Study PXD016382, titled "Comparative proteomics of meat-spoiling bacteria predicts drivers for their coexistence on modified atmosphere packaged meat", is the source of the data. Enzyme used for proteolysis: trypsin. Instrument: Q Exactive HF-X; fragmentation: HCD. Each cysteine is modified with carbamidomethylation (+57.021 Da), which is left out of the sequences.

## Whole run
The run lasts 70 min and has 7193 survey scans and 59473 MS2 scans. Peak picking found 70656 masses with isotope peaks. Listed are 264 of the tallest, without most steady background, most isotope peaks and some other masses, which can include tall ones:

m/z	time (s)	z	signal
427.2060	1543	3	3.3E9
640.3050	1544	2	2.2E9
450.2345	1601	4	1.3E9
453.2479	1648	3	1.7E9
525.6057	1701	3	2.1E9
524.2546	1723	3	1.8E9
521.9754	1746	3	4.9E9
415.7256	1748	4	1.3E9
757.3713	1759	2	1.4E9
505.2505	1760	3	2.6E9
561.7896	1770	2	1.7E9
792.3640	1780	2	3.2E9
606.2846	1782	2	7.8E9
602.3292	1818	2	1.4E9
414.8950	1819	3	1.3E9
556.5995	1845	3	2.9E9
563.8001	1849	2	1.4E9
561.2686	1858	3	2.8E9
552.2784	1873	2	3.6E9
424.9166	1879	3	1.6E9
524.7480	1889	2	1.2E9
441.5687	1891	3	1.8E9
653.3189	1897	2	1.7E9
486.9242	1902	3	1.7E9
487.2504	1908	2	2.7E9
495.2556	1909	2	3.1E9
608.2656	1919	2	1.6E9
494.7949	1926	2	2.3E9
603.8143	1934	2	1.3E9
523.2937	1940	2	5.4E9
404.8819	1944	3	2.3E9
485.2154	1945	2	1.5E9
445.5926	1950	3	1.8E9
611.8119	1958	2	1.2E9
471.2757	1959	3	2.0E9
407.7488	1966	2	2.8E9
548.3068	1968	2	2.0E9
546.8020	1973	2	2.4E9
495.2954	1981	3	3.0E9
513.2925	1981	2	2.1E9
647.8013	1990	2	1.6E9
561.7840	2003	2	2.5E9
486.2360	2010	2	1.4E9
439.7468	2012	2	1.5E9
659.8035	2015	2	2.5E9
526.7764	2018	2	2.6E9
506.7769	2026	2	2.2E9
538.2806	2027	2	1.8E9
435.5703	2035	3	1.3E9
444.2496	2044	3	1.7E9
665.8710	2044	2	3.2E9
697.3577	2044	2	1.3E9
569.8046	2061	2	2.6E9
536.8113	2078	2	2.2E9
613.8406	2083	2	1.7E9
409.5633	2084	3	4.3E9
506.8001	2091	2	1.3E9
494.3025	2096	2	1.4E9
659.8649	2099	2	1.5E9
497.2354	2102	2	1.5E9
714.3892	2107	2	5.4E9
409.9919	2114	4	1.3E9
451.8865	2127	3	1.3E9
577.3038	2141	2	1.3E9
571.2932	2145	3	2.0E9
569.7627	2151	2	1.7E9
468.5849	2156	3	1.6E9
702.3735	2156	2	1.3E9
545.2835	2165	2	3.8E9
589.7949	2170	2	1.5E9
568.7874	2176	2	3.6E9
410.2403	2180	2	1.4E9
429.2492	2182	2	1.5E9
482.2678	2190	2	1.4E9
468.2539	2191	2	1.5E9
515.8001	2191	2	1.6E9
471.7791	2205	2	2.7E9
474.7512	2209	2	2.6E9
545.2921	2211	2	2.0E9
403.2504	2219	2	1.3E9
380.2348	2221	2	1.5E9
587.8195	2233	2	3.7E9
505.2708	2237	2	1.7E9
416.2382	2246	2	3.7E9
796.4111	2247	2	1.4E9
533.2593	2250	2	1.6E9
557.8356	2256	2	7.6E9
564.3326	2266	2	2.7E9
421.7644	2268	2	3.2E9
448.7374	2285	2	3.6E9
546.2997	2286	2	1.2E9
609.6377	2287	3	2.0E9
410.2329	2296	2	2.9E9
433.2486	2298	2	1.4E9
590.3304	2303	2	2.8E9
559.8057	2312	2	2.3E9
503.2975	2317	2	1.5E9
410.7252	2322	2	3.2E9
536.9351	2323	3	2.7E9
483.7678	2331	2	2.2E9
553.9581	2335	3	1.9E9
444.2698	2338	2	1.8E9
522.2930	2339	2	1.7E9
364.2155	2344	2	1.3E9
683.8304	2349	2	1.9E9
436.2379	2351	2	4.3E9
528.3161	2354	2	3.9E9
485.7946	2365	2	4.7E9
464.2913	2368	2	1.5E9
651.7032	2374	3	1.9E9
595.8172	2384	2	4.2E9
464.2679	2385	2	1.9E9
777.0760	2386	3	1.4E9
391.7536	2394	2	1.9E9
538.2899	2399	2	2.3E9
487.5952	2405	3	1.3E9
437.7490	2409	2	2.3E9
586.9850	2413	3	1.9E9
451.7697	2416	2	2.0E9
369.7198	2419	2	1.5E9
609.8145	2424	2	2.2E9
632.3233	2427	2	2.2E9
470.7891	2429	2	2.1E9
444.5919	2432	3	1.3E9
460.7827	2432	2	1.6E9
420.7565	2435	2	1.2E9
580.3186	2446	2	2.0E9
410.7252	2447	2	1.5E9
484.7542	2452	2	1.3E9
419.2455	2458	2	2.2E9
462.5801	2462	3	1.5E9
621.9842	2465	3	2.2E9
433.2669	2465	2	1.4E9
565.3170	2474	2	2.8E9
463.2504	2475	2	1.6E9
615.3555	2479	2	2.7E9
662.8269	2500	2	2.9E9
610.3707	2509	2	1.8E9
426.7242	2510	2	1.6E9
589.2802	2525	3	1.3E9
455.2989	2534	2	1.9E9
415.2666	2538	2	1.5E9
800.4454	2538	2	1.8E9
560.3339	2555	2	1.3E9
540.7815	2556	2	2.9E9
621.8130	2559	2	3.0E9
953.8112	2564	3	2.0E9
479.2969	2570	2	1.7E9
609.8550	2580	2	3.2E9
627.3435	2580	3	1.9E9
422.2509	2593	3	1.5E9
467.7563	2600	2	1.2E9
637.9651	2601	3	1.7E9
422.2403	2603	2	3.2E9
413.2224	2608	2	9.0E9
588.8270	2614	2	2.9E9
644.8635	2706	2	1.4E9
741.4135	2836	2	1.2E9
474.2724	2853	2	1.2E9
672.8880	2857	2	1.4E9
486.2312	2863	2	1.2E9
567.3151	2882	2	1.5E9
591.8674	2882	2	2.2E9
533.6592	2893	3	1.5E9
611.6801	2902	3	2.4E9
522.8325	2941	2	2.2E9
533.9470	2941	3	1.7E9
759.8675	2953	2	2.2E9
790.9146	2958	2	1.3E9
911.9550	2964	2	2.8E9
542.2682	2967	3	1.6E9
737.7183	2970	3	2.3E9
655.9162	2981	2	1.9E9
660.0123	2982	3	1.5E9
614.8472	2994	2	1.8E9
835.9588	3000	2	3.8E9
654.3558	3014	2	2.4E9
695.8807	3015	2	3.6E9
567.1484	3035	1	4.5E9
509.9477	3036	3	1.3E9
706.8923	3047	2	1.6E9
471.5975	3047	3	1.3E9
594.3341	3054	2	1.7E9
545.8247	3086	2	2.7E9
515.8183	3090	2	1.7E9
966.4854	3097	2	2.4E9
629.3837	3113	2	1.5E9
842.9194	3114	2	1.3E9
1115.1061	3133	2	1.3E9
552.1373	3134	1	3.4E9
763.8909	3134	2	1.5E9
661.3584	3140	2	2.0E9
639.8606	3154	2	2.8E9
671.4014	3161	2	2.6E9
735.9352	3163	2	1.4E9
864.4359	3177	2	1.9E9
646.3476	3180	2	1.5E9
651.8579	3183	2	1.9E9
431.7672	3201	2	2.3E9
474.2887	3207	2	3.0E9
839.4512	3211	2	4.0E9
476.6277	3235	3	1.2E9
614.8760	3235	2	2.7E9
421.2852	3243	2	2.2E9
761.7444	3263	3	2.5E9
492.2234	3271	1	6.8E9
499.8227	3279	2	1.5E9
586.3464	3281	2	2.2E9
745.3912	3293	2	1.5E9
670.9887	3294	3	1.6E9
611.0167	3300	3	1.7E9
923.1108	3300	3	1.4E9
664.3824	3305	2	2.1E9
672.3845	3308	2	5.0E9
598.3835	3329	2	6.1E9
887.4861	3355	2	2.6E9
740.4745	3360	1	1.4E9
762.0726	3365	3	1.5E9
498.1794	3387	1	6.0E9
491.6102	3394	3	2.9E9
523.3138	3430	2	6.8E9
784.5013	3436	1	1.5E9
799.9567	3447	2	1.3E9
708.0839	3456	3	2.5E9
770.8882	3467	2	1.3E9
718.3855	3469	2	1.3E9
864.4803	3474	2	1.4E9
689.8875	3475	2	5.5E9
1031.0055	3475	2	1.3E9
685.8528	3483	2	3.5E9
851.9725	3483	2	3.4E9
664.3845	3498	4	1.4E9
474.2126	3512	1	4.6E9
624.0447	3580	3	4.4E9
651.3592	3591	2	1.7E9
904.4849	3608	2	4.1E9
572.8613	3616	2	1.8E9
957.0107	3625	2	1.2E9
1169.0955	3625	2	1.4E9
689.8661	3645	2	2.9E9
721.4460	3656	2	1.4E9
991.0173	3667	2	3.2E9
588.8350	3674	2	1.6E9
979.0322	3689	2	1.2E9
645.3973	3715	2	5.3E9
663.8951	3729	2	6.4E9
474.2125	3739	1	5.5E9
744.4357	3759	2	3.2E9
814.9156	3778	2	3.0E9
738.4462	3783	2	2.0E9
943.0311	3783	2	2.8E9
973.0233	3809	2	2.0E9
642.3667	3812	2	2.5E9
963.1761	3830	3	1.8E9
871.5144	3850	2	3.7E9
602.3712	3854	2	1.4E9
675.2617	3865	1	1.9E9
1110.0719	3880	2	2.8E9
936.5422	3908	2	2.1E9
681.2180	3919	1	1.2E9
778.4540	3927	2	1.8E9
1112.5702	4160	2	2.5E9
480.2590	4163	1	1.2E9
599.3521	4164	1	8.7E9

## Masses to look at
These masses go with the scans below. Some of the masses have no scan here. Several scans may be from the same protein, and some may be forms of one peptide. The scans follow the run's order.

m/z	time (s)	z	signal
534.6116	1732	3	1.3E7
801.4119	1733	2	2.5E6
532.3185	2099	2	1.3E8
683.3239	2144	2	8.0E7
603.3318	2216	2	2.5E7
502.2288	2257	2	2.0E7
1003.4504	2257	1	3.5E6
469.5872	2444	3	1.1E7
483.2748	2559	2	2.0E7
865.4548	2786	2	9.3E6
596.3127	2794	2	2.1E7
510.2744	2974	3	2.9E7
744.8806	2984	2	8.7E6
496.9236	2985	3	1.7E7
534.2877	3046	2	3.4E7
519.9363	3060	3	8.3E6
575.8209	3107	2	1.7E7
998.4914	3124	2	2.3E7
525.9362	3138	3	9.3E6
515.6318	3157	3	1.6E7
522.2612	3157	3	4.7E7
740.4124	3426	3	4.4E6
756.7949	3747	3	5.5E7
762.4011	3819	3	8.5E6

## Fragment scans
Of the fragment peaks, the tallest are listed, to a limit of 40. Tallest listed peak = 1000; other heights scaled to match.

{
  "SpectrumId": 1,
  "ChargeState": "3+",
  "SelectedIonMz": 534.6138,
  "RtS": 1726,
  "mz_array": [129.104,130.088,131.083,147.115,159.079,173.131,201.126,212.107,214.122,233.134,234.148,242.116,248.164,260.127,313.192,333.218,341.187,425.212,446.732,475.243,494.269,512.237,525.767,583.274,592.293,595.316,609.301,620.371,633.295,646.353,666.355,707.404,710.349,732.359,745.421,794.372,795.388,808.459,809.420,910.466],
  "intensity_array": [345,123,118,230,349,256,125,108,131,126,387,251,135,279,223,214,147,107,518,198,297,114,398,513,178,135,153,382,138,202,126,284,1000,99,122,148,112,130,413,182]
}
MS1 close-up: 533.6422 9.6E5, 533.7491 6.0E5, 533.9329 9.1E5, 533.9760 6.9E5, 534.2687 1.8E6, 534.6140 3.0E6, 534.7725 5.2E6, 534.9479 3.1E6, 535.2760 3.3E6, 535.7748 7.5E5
Proposed peptide: M(ox)IHNAPNTSSSIVSK
P(correct): 90%
Annotated peaks: y1-18 129.104; y1-17 130.088; y1 147.115; a2 233.134; y2 234.148; y3 333.218; b4 512.237; b5 583.274; y6 620.371; y7 707.404; b7 794.372; y8 808.459
Probable co-eluting peptide: TGTVTM(ox)DVTK, charge 2, m/z 534.77; its peaks: b2 159.079; y2 248.164; b3 260.127; y5 609.301; y6 710.349; y7 809.420; y8 910.466

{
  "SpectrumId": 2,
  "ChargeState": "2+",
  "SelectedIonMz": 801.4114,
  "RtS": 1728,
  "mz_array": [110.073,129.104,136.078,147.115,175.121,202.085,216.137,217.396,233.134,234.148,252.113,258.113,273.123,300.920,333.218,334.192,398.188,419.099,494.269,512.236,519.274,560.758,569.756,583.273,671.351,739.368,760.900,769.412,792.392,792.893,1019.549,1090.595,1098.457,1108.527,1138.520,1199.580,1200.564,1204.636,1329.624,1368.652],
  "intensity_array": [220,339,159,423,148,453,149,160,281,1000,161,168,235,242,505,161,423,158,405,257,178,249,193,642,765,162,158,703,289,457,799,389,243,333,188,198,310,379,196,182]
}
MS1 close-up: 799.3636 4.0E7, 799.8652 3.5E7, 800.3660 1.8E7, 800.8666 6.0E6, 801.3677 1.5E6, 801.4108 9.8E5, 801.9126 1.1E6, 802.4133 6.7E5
The same neutral mass as scan 1, at another charge and at about the same time. Shared peaks include scan 1's b4, b5, y1, y2 and y3.
Proposed peptide: M(ox)IHNAPNTSSSIVSK
P(correct): 99%
Annotated peaks: immonium H 110.073; y1-18 129.104; y1 147.115; y2-18 216.137; a2 233.134; y2 234.148; int HN 252.113; y3 333.218; b3-64 334.192; b3 398.188; b4 512.236; b5-64 519.274; b11-18^2 569.756; b5 583.273; y13^2 671.351; precursor-64^2 769.412; precursor-17^2 792.893; y10 1019.549; y11 1090.595; b11-18 1138.520; y12 1204.636

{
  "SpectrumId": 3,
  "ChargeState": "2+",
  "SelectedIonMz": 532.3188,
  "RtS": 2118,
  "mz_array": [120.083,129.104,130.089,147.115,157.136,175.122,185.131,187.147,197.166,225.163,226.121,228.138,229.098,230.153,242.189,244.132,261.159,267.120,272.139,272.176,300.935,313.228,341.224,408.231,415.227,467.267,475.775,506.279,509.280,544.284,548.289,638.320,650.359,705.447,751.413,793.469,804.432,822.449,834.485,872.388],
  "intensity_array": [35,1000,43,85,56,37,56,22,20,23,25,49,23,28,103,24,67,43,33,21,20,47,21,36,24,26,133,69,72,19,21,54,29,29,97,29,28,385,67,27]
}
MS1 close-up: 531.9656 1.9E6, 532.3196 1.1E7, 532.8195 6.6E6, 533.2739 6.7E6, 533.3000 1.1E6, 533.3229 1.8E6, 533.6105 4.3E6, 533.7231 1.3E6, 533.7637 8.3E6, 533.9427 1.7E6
Proposed peptide: LKALETFNK
P(correct): 99%
Annotated peaks: immonium F 120.083; y1-18 129.104; y1-17 130.089; y1 147.115; int AL-28 157.136; int AL 185.131; b2-17 225.163; b2 242.189; y2-17 244.132; y2 261.159; b3 313.228; y3 408.231; int ALET 415.227; y8-17^2 467.267; y8^2 475.775; y4 509.280; y5 638.320; y6 751.413; y7-18 804.432; y7 822.449

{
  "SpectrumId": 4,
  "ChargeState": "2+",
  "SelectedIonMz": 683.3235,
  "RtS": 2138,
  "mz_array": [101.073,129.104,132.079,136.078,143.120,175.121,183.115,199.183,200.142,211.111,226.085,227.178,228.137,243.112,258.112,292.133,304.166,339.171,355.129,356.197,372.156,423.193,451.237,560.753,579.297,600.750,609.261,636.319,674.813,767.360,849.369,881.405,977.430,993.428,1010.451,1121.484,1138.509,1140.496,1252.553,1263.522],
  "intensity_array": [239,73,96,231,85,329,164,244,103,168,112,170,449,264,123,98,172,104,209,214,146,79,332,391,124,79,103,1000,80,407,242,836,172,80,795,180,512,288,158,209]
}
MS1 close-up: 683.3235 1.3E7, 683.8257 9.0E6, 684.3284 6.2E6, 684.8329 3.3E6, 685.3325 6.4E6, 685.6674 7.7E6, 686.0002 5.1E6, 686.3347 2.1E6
Proposed peptide: INQENMGQFER
P(correct): 99%
Annotated peaks: immonium Q 101.073; y1 175.121; a2 200.142; b2-17 211.111; b2 228.137; int NQ 243.112; int QE 258.112; y2 304.166; b3-17 339.171; b3 356.197; int NQE 372.156; y3 451.237; y9-18^2 560.753; y4 579.297; y5 636.319; precursor-17^2 674.813; y6 767.360; y7 881.405; y8-17 993.428; y8 1010.451; y9-17 1121.484; y9 1138.509; y10 1252.553

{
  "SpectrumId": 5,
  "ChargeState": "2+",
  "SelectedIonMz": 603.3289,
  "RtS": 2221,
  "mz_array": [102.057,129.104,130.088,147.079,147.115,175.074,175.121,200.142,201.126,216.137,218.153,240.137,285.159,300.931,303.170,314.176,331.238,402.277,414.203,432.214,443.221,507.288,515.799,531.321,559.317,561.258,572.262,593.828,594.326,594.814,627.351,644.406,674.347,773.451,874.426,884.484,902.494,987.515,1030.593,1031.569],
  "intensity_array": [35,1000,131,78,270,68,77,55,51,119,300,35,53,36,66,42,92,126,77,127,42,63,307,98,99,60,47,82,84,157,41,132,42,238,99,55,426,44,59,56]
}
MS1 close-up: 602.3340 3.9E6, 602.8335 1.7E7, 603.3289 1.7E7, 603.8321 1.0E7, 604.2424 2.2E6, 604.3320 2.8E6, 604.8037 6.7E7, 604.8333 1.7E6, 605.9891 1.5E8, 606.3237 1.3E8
Proposed peptide: KANEQTMLAAK picked at isotope +1
P(correct): 90%
Annotated peaks: immonium E 102.057; y1-18 129.104; y1-17 130.088; y1 147.115; b2 200.142; y2-17 201.126; y2 218.153; y4 402.277; precursor-18^2 593.828; precursor-18^2 M+1 594.326; b9 987.515

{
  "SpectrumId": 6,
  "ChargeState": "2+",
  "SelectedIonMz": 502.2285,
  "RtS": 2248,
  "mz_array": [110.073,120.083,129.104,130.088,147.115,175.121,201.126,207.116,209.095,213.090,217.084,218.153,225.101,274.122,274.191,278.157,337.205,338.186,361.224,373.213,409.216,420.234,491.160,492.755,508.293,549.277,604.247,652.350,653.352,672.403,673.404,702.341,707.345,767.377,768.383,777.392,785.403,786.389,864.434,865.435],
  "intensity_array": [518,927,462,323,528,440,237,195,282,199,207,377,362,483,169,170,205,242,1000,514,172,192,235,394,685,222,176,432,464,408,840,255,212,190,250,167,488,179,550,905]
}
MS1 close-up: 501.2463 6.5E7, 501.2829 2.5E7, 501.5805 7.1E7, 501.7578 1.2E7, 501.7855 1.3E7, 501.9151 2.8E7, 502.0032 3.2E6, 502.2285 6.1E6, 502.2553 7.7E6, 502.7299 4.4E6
Proposed peptide: DWDDVPEK
P(correct): 90%
Annotated peaks: y1-17 130.088; y1 147.115; a2 274.122; y3 373.213; y6 702.341

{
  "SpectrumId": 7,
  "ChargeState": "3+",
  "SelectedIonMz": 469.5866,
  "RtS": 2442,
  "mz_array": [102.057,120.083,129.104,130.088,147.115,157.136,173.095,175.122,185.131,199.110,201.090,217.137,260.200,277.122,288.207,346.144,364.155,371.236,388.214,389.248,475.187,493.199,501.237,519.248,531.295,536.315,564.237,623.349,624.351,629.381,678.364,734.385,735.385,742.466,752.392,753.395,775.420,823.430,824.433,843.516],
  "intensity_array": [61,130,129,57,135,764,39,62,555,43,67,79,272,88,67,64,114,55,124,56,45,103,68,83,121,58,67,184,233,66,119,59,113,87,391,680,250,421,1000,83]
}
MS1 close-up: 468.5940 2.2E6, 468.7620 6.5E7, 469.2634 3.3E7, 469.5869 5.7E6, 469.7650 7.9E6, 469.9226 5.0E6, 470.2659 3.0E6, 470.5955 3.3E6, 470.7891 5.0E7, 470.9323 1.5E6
Proposed peptide: SKSDTIPFNEIR
P(correct): 99%
Annotated peaks: immonium E 102.057; immonium F 120.083; y1 175.122; b2-17 199.110; b4-17^2 201.090; y2 288.207; y6^2 388.214; b5-18 501.237; b5 519.248; y4 531.295; y5 678.364; y6 775.420
Probable co-eluting peptide: IAESFEIK, charge 2, m/z 468.76; its peaks: y1 147.115; b2 185.131; y2 260.200; y3 389.248; y4 536.315; y5 623.349; y6 752.392; y7 823.430

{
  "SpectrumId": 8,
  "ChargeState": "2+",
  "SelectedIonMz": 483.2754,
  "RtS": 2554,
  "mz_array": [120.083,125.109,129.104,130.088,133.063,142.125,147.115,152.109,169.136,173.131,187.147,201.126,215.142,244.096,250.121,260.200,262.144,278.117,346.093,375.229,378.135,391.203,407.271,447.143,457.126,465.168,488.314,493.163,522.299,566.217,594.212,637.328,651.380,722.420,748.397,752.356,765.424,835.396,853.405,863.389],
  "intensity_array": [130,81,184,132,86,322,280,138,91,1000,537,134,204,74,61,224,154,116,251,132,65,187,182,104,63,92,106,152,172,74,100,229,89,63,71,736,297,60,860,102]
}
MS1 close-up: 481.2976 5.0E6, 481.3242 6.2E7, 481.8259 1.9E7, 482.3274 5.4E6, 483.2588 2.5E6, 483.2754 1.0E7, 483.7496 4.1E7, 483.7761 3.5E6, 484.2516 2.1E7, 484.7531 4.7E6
Proposed peptide: SLNYLIDK
P(correct): 99%
Annotated peaks: y1-18 129.104; y1-17 130.088; y1 147.115; a2 173.131; b2 201.126; y2 262.144; y3 375.229; int LNY 391.203; y4 488.314; y5 651.380; y6-17 748.397; y6 765.424
Probable co-eluting peptide: LTDDDFLK, charge 2, m/z 483.75; its peaks: b2 215.142; y2 260.200; y3 407.271; y4 522.299; y5 637.328; y6 752.356; y7 853.405

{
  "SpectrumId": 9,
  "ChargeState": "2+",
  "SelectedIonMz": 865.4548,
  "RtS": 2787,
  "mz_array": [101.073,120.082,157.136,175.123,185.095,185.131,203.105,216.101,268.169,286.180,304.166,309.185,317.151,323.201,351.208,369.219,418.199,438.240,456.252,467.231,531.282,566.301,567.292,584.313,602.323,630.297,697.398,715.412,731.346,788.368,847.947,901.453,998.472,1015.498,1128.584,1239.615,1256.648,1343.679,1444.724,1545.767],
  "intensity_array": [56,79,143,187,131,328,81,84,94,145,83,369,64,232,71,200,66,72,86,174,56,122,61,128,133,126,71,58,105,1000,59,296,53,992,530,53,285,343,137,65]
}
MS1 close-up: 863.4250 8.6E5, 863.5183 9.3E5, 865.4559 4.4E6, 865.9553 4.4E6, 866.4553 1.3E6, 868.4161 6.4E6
Proposed peptide: LATTSQINIGTYYER
P(correct): 99%
Annotated peaks: immonium Q 101.073; a2 157.136; y1 175.123; int TT-18 185.095; b2 185.131; int TT 203.105; int SQ 216.101; b3-18 268.169; b3 286.180; y2 304.166; int TSQ 317.151; b4-18 369.219; int TTSQ 418.199; b5-18 456.252; y3 467.231; b6-18 584.313; b6 602.323; y4 630.297; b7-18 697.398; b7 715.412; y5 731.346; y6 788.368; y7 901.453; y8-17 998.472; y8 1015.498; y9 1128.584; y10-17 1239.615; y10 1256.648; y11 1343.679; y12 1444.724; y13 1545.767

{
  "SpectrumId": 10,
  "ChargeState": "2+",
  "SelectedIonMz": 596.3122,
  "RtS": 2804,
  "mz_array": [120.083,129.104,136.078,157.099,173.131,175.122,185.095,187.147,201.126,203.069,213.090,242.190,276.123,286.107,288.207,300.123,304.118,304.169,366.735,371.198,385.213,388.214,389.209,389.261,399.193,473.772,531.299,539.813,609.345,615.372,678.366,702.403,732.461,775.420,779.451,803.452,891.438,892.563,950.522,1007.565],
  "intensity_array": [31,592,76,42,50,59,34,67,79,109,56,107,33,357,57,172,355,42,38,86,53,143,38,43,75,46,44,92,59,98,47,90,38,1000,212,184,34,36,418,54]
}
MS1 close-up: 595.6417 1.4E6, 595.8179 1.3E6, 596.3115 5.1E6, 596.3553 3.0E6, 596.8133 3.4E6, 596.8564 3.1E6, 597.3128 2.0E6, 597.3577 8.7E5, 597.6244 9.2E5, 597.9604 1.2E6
Compared with scan 7, this peptide measures about 215.13 Da lighter. The peaks in common include that scan's y1, y2, y4, y5, y6 and y6^2. Moved by the same mass: scan 7's b5 to 304.118 (b3 here).
Proposed peptide: SDTIPFNEIR
P(correct): 99%
Annotated peaks: immonium F 120.083; y1 175.122; b2 203.069; a3 276.123; b3-18 286.107; y2 288.207; b3 304.118; y6^2 388.214; b4-18 399.193; y4 531.299; y5 678.366; y6 775.420

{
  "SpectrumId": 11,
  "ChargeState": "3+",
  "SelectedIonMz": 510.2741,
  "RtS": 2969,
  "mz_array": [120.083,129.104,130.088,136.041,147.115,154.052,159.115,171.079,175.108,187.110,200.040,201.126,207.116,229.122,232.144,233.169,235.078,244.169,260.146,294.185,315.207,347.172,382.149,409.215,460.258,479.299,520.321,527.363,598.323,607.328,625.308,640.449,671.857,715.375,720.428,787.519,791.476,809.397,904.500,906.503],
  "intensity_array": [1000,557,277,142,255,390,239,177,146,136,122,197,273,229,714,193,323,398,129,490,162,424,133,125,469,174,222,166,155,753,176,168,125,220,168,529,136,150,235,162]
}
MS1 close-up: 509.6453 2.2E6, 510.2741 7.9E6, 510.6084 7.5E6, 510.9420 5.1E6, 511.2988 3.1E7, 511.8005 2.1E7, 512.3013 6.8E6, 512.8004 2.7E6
Proposed peptide: TTMKYPSIFLDGR
P(correct): 99%
Annotated peaks: immonium F 120.083; a2 175.108; y2 232.144; y3 347.172; y4 460.258; y5 607.328; b5 625.308; b7 809.397; y8 904.500

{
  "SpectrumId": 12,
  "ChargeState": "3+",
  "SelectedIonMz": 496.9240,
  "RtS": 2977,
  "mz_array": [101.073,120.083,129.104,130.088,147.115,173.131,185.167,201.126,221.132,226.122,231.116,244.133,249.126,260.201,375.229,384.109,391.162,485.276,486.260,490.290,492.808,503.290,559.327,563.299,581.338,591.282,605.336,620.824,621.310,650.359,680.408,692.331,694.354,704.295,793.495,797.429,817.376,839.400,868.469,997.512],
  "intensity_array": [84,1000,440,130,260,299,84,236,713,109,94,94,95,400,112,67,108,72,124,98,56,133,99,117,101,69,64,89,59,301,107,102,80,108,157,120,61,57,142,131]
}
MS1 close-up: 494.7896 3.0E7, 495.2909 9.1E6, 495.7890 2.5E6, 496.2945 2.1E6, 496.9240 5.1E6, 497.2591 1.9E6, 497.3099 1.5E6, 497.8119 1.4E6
Proposed peptide: TFDKEAFFQDLK
P(correct): 99%
Annotated peaks: immonium Q 101.073; immonium F 120.083; y1-18 129.104; y1-17 130.088; y1 147.115; a2 221.132; b2-18 231.116; int DK 244.133; b2 249.126; y2 260.201; y3 375.229; y4-18 485.276; y4-17 486.260; y4 503.290; y10^2 620.824; y5 650.359; b6 692.331; y11^2 694.354; y6 797.429; b7 839.400; y7 868.469; y8 997.512

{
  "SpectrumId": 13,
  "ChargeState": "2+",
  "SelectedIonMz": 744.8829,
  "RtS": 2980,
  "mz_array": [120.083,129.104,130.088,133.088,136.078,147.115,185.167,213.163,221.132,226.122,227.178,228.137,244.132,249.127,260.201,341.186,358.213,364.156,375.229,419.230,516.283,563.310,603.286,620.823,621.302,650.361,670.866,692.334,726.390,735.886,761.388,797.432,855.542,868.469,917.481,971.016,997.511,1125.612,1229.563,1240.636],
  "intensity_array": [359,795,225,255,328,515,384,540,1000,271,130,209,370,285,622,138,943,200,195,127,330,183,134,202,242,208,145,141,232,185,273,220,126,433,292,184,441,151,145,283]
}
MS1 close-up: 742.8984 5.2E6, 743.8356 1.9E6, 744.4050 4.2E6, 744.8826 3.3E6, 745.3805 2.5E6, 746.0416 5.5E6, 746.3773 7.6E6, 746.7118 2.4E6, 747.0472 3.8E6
Same neutral mass as scan 12, in a different charge state and at about the same time. The peaks in common include that scan's y1, y2, y3, y5, y6, y7, y8 and y10^2.
Proposed peptide: TFDKEAFFQDLK
P(correct): 99%
Annotated peaks: immonium F 120.083; y1-18 129.104; y1-17 130.088; y1 147.115; a2 221.132; int DK 244.132; b2 249.127; y2 260.201; b3 364.156; y3 375.229; y9^2 563.310; b5-18 603.286; y10^2 620.823; b5 621.302; y5 650.361; b6 692.334; y6 797.432; y7 868.469; y8 997.511; y9 1125.612; b10 1229.563; y10 1240.636

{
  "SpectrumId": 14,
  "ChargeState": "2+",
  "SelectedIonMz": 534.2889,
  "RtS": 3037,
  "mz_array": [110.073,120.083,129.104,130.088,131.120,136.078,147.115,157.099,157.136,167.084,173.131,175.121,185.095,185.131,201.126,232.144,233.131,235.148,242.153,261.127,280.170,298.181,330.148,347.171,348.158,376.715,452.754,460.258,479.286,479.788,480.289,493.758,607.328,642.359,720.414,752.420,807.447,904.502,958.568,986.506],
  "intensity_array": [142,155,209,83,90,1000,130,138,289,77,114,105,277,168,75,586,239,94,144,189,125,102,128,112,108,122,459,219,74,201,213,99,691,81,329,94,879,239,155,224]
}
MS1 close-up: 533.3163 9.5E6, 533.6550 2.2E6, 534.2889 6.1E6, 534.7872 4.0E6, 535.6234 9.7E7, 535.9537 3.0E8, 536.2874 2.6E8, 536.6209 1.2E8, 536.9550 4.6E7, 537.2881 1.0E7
Against scan 11, the neutral mass is about 461.24 Da lighter. Shared peaks include that scan's y2, y3, y4, y5 and y8. Moved by the same mass: that scan's b7 to 348.158 (b3 here).
Proposed peptide: YPSIFLDGR
P(correct): 99%
Annotated peaks: immonium F 120.083; immonium Y 136.078; int PS-28 157.099; int PS-18 167.084; int SI-28 173.131; y1 175.121; int PS 185.095; int SI 201.126; y2 232.144; a2 233.131; b2 261.127; int PSI-18 280.170; int PSI 298.181; b3-18 330.148; y3 347.171; b3 348.158; y8^2 452.754; y4 460.258; y5 607.328; y6 720.414; y7 807.447; y8 904.502

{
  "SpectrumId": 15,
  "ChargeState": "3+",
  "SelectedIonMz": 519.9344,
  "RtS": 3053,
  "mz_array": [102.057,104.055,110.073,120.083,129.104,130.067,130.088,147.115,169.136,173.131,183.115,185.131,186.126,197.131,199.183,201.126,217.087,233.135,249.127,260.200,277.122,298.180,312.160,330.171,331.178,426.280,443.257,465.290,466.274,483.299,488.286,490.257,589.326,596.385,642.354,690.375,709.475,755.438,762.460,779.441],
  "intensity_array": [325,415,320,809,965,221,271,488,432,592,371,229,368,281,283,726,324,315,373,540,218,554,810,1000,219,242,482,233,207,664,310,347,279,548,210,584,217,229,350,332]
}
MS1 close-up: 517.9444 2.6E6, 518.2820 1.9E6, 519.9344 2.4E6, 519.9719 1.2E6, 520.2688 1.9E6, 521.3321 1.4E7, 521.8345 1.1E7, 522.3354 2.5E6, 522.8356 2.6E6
Proposed peptide: MNLHSWVTVDDLK
P(correct): 90%
Annotated peaks: immonium M 104.055; immonium H 110.073; y1-18 129.104; y1-17 130.088; y1 147.115; y2 260.200; y4 490.257; y5 589.326; y6 690.375

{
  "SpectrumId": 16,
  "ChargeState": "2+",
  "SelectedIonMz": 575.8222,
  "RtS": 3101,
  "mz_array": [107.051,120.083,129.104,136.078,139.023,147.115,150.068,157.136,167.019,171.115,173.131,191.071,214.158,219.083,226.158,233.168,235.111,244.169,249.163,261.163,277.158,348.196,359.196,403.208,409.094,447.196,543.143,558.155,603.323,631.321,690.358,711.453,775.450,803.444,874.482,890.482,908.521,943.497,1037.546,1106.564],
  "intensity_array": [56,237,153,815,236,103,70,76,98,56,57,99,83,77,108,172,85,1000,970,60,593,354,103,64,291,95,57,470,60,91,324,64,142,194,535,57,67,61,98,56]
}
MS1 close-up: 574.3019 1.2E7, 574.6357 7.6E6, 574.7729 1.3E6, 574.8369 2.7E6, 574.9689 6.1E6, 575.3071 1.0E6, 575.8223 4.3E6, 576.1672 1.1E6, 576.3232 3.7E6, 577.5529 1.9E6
Proposed peptide: LYAISMIDPK
P(correct): 99%
Annotated peaks: y1-18 129.104; immonium Y 136.078; y1 147.115; int SM 219.083; y2-18 226.158; int YA 235.111; y2 244.169; a2 249.163; b2 277.158; b3 348.196; y3 359.196; int AISM 403.208; int SMID 447.196; y5 603.323; y6 690.358; y7 803.444; y8 874.482; y9 1037.546

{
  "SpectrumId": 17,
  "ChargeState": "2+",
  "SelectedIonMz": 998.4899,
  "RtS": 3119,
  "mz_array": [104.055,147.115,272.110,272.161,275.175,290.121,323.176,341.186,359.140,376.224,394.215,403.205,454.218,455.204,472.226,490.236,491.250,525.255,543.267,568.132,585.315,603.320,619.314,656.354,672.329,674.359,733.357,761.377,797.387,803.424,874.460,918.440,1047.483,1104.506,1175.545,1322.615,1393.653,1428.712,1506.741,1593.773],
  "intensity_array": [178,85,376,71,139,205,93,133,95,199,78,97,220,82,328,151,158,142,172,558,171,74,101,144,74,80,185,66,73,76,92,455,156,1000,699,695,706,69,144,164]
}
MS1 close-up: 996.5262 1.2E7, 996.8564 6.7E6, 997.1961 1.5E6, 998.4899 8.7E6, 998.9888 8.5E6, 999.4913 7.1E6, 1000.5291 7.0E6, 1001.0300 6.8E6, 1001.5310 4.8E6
Proposed peptide: GTMLSIAFAGEGQNQDTGAK
P(correct): 99%
Annotated peaks: immonium M 104.055; y1 147.115; b3-18 272.110; y3 275.175; b3 290.121; y4 376.224; b4 403.205; b5-18 472.226; b5 490.236; y5 491.250; b6-18 585.315; b6 603.320; y6 619.314; b7-18 656.354; b7 674.359; y7 733.357; y16^2 797.387; b8-18 803.424; b9-18 874.460; y9 918.440; y10 1047.483; y11 1104.506; y12 1175.545; y13 1322.615; y14 1393.653; y15 1506.741; y16 1593.773

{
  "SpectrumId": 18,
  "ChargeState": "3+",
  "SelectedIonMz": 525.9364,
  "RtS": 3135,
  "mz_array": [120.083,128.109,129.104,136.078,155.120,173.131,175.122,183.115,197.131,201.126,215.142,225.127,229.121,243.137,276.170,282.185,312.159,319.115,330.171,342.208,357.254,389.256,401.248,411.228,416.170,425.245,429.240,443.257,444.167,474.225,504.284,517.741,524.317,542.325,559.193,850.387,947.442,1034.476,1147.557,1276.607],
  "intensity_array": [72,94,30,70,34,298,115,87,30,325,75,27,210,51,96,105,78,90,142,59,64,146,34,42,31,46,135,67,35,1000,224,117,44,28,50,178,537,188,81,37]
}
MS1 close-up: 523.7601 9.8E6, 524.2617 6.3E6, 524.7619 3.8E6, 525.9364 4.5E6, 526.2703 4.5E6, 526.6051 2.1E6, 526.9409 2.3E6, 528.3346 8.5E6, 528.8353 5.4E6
Proposed peptide: no reliable match

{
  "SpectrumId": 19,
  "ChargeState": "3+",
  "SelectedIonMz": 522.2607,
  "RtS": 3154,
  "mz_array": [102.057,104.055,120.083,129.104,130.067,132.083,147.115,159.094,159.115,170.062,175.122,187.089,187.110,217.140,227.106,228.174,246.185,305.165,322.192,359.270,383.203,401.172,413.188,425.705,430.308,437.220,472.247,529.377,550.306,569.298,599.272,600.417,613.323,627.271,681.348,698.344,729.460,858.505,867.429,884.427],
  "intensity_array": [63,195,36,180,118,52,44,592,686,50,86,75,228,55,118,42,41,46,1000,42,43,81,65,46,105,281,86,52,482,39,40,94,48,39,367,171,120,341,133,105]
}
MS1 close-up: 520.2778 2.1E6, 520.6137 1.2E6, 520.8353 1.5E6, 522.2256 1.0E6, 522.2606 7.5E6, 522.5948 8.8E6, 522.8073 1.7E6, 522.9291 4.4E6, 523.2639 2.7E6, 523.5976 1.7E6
Proposed peptide: VKDEPEWMLDFR
P(correct): 99%
Annotated peaks: immonium E 102.057; immonium M 104.055; immonium F 120.083; immonium W 159.094; y1 175.122; int EP 227.106; b2 228.174; y2-17 305.165; y2 322.192; int PEW 413.188; y6-17^2 425.705; y3 437.220; b4 472.247; y4 550.306; b5 569.298; y5 681.348; b6 698.344; y6 867.429; b7 884.427

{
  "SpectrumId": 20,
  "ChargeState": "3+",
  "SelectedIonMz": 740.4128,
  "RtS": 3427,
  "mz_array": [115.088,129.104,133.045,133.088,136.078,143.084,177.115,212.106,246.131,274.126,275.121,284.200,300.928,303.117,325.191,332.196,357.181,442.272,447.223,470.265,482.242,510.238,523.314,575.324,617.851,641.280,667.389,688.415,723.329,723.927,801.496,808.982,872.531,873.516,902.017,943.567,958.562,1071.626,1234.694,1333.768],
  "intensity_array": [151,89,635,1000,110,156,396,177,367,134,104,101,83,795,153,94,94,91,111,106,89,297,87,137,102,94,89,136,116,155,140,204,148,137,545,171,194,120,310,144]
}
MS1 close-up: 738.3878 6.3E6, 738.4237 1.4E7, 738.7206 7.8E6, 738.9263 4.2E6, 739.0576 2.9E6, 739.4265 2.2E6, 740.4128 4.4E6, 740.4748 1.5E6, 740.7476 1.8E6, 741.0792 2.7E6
Proposed peptide: AACLGEGLLVYQAALLKDQGK picked at isotope +1
P(correct): 99%
Annotated peaks: a2 115.088; y1-18 129.104; immonium C(cam) 133.045; immonium Y 136.078; b2 143.084; int CL-28 246.131; int CL 274.126; a3 275.121; int GLL 284.200; b3 303.117; y3 332.196; int LGEG 357.181; y4 447.223; y5 575.324; y11^2 617.851; b7-18 641.280; y12^2 667.389; y6 688.415; y13^2 723.927; y7 801.496; y15^2 808.982; y8 872.531; y16^2 873.516; y17^2 902.017; y9 943.567; y18^2 958.562; y10 1071.626; y11 1234.694; y12 1333.768

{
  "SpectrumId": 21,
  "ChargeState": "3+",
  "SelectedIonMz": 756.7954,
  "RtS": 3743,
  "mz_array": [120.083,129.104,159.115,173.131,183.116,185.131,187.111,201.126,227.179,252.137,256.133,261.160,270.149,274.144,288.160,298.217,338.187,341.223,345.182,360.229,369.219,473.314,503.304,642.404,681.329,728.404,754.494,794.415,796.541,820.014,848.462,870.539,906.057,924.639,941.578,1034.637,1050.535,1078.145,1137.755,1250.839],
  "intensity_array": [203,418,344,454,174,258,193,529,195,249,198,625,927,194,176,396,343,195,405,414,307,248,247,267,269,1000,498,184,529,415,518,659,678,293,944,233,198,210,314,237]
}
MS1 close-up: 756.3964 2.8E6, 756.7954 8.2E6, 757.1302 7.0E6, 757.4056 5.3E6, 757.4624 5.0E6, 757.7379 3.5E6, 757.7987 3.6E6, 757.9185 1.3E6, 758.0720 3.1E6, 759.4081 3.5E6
Proposed peptide: ISSVAATMGSLLNVKPIIIVNK
P(correct): 99%
Annotated peaks: y1-18 129.104; int SV-28 159.115; a2 173.131; b2-18 183.116; int SV 187.111; b2 201.126; int LL 227.179; int SSV-18 256.133; y2 261.160; b3-18 270.149; int SSV 274.144; b3 288.160; int LLN 341.223; int SSVA 345.182; y3 360.229; b4-18 369.219; y4 473.314; b15-17^2 728.404; y14^2 754.494; y7 796.541; y15^2 820.014; y16^2 870.539; y17^2 906.057; y8 924.639; y18^2 941.578; y20^2 1034.637; y21^2 1078.145; y10 1137.755; y11 1250.839
Probable co-eluting peptide: GKFGIPM(ox)ENLIQQLVEDYR, charge 3, m/z 756.07; its peaks: y2 338.187; b5 503.304; y5 681.329; y6 794.415; y8 1050.535

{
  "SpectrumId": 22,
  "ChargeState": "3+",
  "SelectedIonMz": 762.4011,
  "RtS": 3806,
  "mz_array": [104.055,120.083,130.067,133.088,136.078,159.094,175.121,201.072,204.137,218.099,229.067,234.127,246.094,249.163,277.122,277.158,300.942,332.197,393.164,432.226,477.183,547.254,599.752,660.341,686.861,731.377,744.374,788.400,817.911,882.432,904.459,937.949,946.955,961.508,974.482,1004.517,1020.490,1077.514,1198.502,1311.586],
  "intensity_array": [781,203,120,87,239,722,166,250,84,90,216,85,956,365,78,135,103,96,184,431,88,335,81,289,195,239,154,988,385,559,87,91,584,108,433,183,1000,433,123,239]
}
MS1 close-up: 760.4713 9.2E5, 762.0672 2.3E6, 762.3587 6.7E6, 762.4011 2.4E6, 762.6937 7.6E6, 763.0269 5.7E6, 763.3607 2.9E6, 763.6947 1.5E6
Proposed peptide: IYSITDEGKEFLQEWIQGK picked at isotope +1
P(correct): 35%
Lower-ranked matches: something else (65%)
Annotated peaks: immonium F 120.083; immonium Y 136.078; immonium W 159.094; y2 204.137; a2 249.163; b2 277.158; y3 332.197; y15^2 904.459; y17^2 1004.517

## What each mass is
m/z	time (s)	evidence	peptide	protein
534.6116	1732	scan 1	M(ox)IHNAPNTSSSIVSK	sufB
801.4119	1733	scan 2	M(ox)IHNAPNTSSSIVSK	sufB
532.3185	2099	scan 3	LKALETFNK	sufB
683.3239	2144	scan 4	INQENMGQFER	sufB
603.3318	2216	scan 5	KANEQTMLAAK picked at isotope +1	-
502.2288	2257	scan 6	DWDDVPEK	sufB
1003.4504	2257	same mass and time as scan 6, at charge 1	DWDDVPEK	sufB
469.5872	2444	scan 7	SKSDTIPFNEIR	sufB
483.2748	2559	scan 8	SLNYLIDK	Fatty acid-binding protein DegV (A0A7Z8G3Z0)
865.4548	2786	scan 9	LATTSQINIGTYYER	Fatty acid-binding protein DegV (A0A7Z8G3Z0)
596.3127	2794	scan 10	SDTIPFNEIR	sufB
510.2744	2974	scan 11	TTMKYPSIFLDGR	sufB
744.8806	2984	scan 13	TFDKEAFFQDLK	Fatty acid-binding protein DegV (A0A7Z8G3Z0)
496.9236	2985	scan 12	TFDKEAFFQDLK	Fatty acid-binding protein DegV (A0A7Z8G3Z0)
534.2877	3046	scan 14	YPSIFLDGR	sufB
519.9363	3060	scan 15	MNLHSWVTVDDLK	Fatty acid-binding protein DegV (A0A7Z8G3Z0)
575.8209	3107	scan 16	LYAISMIDPK	PadR family transcriptional regulator (A0A7Z8D1G6)
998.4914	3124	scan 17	GTMLSIAFAGEGQNQDTGAK	sufB
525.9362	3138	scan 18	unknown	-
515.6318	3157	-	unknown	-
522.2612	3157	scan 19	VKDEPEWMLDFR	sufB
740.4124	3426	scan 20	AACLGEGLLVYQAALLKDQGK picked at isotope +1	Fatty acid-binding protein DegV (A0A7Z8G3Z0)
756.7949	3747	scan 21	ISSVAATMGSLLNVKPIIIVNK	Fatty acid-binding protein DegV (A0A7Z8G3Z0)
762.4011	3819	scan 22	IYSITDEGKEFLQEWIQGK picked at isotope +1 (only a guess)	PadR family transcriptional regulator (A0A7Z8D1G6), if the peptide is right

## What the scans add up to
- Scans 1, 2, 3, 4, 6, 7, 10, 11, 14, 17 and 19: 10 peptides of Fe-S cluster assembly protein SufB (sufB, A0AAW8RE25). These scans cover residues 39-59, 90-97, 203-213, 294-306, 310-344 and 383-394 of its 464 residues.
- Scans 8, 9, 12, 13, 15, 20 and 21: 6 peptides of Fatty acid-binding protein DegV (CKN69_10910, A0A7Z8G3Z0). These scans cover residues 44-55, 59-73, 123-143, 157-169, 177-198 and 214-221 of its 290 residues.